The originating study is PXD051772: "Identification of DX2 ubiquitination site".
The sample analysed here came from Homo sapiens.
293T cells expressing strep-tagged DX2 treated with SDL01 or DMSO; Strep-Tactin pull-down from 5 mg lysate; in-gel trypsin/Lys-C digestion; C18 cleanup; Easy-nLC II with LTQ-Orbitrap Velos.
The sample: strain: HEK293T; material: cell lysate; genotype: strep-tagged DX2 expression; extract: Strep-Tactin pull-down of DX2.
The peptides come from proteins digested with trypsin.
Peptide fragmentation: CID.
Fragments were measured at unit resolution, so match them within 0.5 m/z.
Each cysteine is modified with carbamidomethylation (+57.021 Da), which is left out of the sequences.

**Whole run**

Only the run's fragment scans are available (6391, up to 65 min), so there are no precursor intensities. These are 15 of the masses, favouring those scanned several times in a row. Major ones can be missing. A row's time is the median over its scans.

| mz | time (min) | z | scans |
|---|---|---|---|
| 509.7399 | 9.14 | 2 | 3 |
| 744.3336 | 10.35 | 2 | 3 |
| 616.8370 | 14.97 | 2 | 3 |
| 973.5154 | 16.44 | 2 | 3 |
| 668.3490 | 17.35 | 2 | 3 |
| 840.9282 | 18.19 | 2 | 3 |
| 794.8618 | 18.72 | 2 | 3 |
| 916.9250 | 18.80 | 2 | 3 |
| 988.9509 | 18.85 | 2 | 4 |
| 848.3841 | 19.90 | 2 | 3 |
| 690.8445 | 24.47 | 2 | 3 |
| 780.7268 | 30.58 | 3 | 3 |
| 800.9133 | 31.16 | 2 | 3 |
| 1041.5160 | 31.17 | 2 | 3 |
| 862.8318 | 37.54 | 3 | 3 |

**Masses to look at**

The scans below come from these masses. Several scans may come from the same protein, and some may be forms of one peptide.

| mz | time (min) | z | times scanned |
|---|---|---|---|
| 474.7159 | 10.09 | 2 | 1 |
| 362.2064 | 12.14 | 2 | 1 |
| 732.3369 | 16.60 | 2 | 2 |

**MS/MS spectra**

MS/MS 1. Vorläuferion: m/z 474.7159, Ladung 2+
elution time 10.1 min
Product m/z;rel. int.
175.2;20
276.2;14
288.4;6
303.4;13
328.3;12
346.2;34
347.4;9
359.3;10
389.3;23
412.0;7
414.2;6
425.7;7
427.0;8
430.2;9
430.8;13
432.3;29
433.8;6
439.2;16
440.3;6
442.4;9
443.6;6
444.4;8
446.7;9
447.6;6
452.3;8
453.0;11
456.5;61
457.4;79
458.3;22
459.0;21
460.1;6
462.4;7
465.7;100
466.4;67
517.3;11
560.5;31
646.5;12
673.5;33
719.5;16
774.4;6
Interpretation: CDLQEQR
Match confidence: fairly high, 95%
Peak labels: 465.7 parent-H2O(2+), 673.5 y5, 560.5 y4, 432.3 y3, 389.3 b3, 175.2 y1, 276.2 b2, 303.4 y2, 646.5 b5, 517.3 b4, 774.4 b6

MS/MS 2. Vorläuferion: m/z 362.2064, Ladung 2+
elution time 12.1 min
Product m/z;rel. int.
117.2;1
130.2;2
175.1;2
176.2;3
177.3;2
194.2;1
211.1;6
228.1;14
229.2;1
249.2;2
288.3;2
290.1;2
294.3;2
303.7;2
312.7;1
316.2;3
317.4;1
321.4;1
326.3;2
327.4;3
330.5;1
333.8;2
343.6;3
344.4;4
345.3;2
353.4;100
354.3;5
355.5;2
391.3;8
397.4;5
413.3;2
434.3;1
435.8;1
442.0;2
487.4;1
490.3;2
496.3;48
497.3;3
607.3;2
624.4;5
Interpretation: GGIYVSK
Match confidence: fairly high, 85%
Could also be: something unlisted - very low, 15%
Peak labels: 353.4 parent-H2O(2+), 496.3 y4, 228.1 b3, 391.3 b4, 497.3 y4 13C, 316.2 y3-NH3

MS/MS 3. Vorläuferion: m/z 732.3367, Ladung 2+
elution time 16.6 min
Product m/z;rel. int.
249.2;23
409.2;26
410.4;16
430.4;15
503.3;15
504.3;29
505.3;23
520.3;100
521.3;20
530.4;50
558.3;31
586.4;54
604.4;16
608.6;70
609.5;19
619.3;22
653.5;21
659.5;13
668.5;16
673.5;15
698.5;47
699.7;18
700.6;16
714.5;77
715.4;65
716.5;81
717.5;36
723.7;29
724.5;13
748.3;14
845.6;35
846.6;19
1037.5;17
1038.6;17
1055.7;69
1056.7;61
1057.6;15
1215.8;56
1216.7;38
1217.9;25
Interpretation: TM(+15.99)CPIEGEGNIAR
Match confidence: high, 99%
Peak labels: 716.5 y7, 608.6 y11(2+), 1055.7 y10, 1215.8 y11, 530.4 y5, 1216.7 y11 13C, 717.5 y7 13C, 845.6 y8, 723.7 parent-H2O(2+), 409.2 b3, 249.2 b2, 619.3 b5, 846.6 y8 13C, 659.5 y6

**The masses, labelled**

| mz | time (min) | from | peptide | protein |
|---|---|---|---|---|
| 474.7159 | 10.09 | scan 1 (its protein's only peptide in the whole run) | CDLQEQR | NKIRAS2 (rests on one peptide) |
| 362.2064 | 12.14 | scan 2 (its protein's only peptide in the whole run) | GGIYVSK | DLG5 (rests on one peptide) |
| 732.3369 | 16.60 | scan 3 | TM(+15.99)CPIEGEGNIAR | AIMP2 |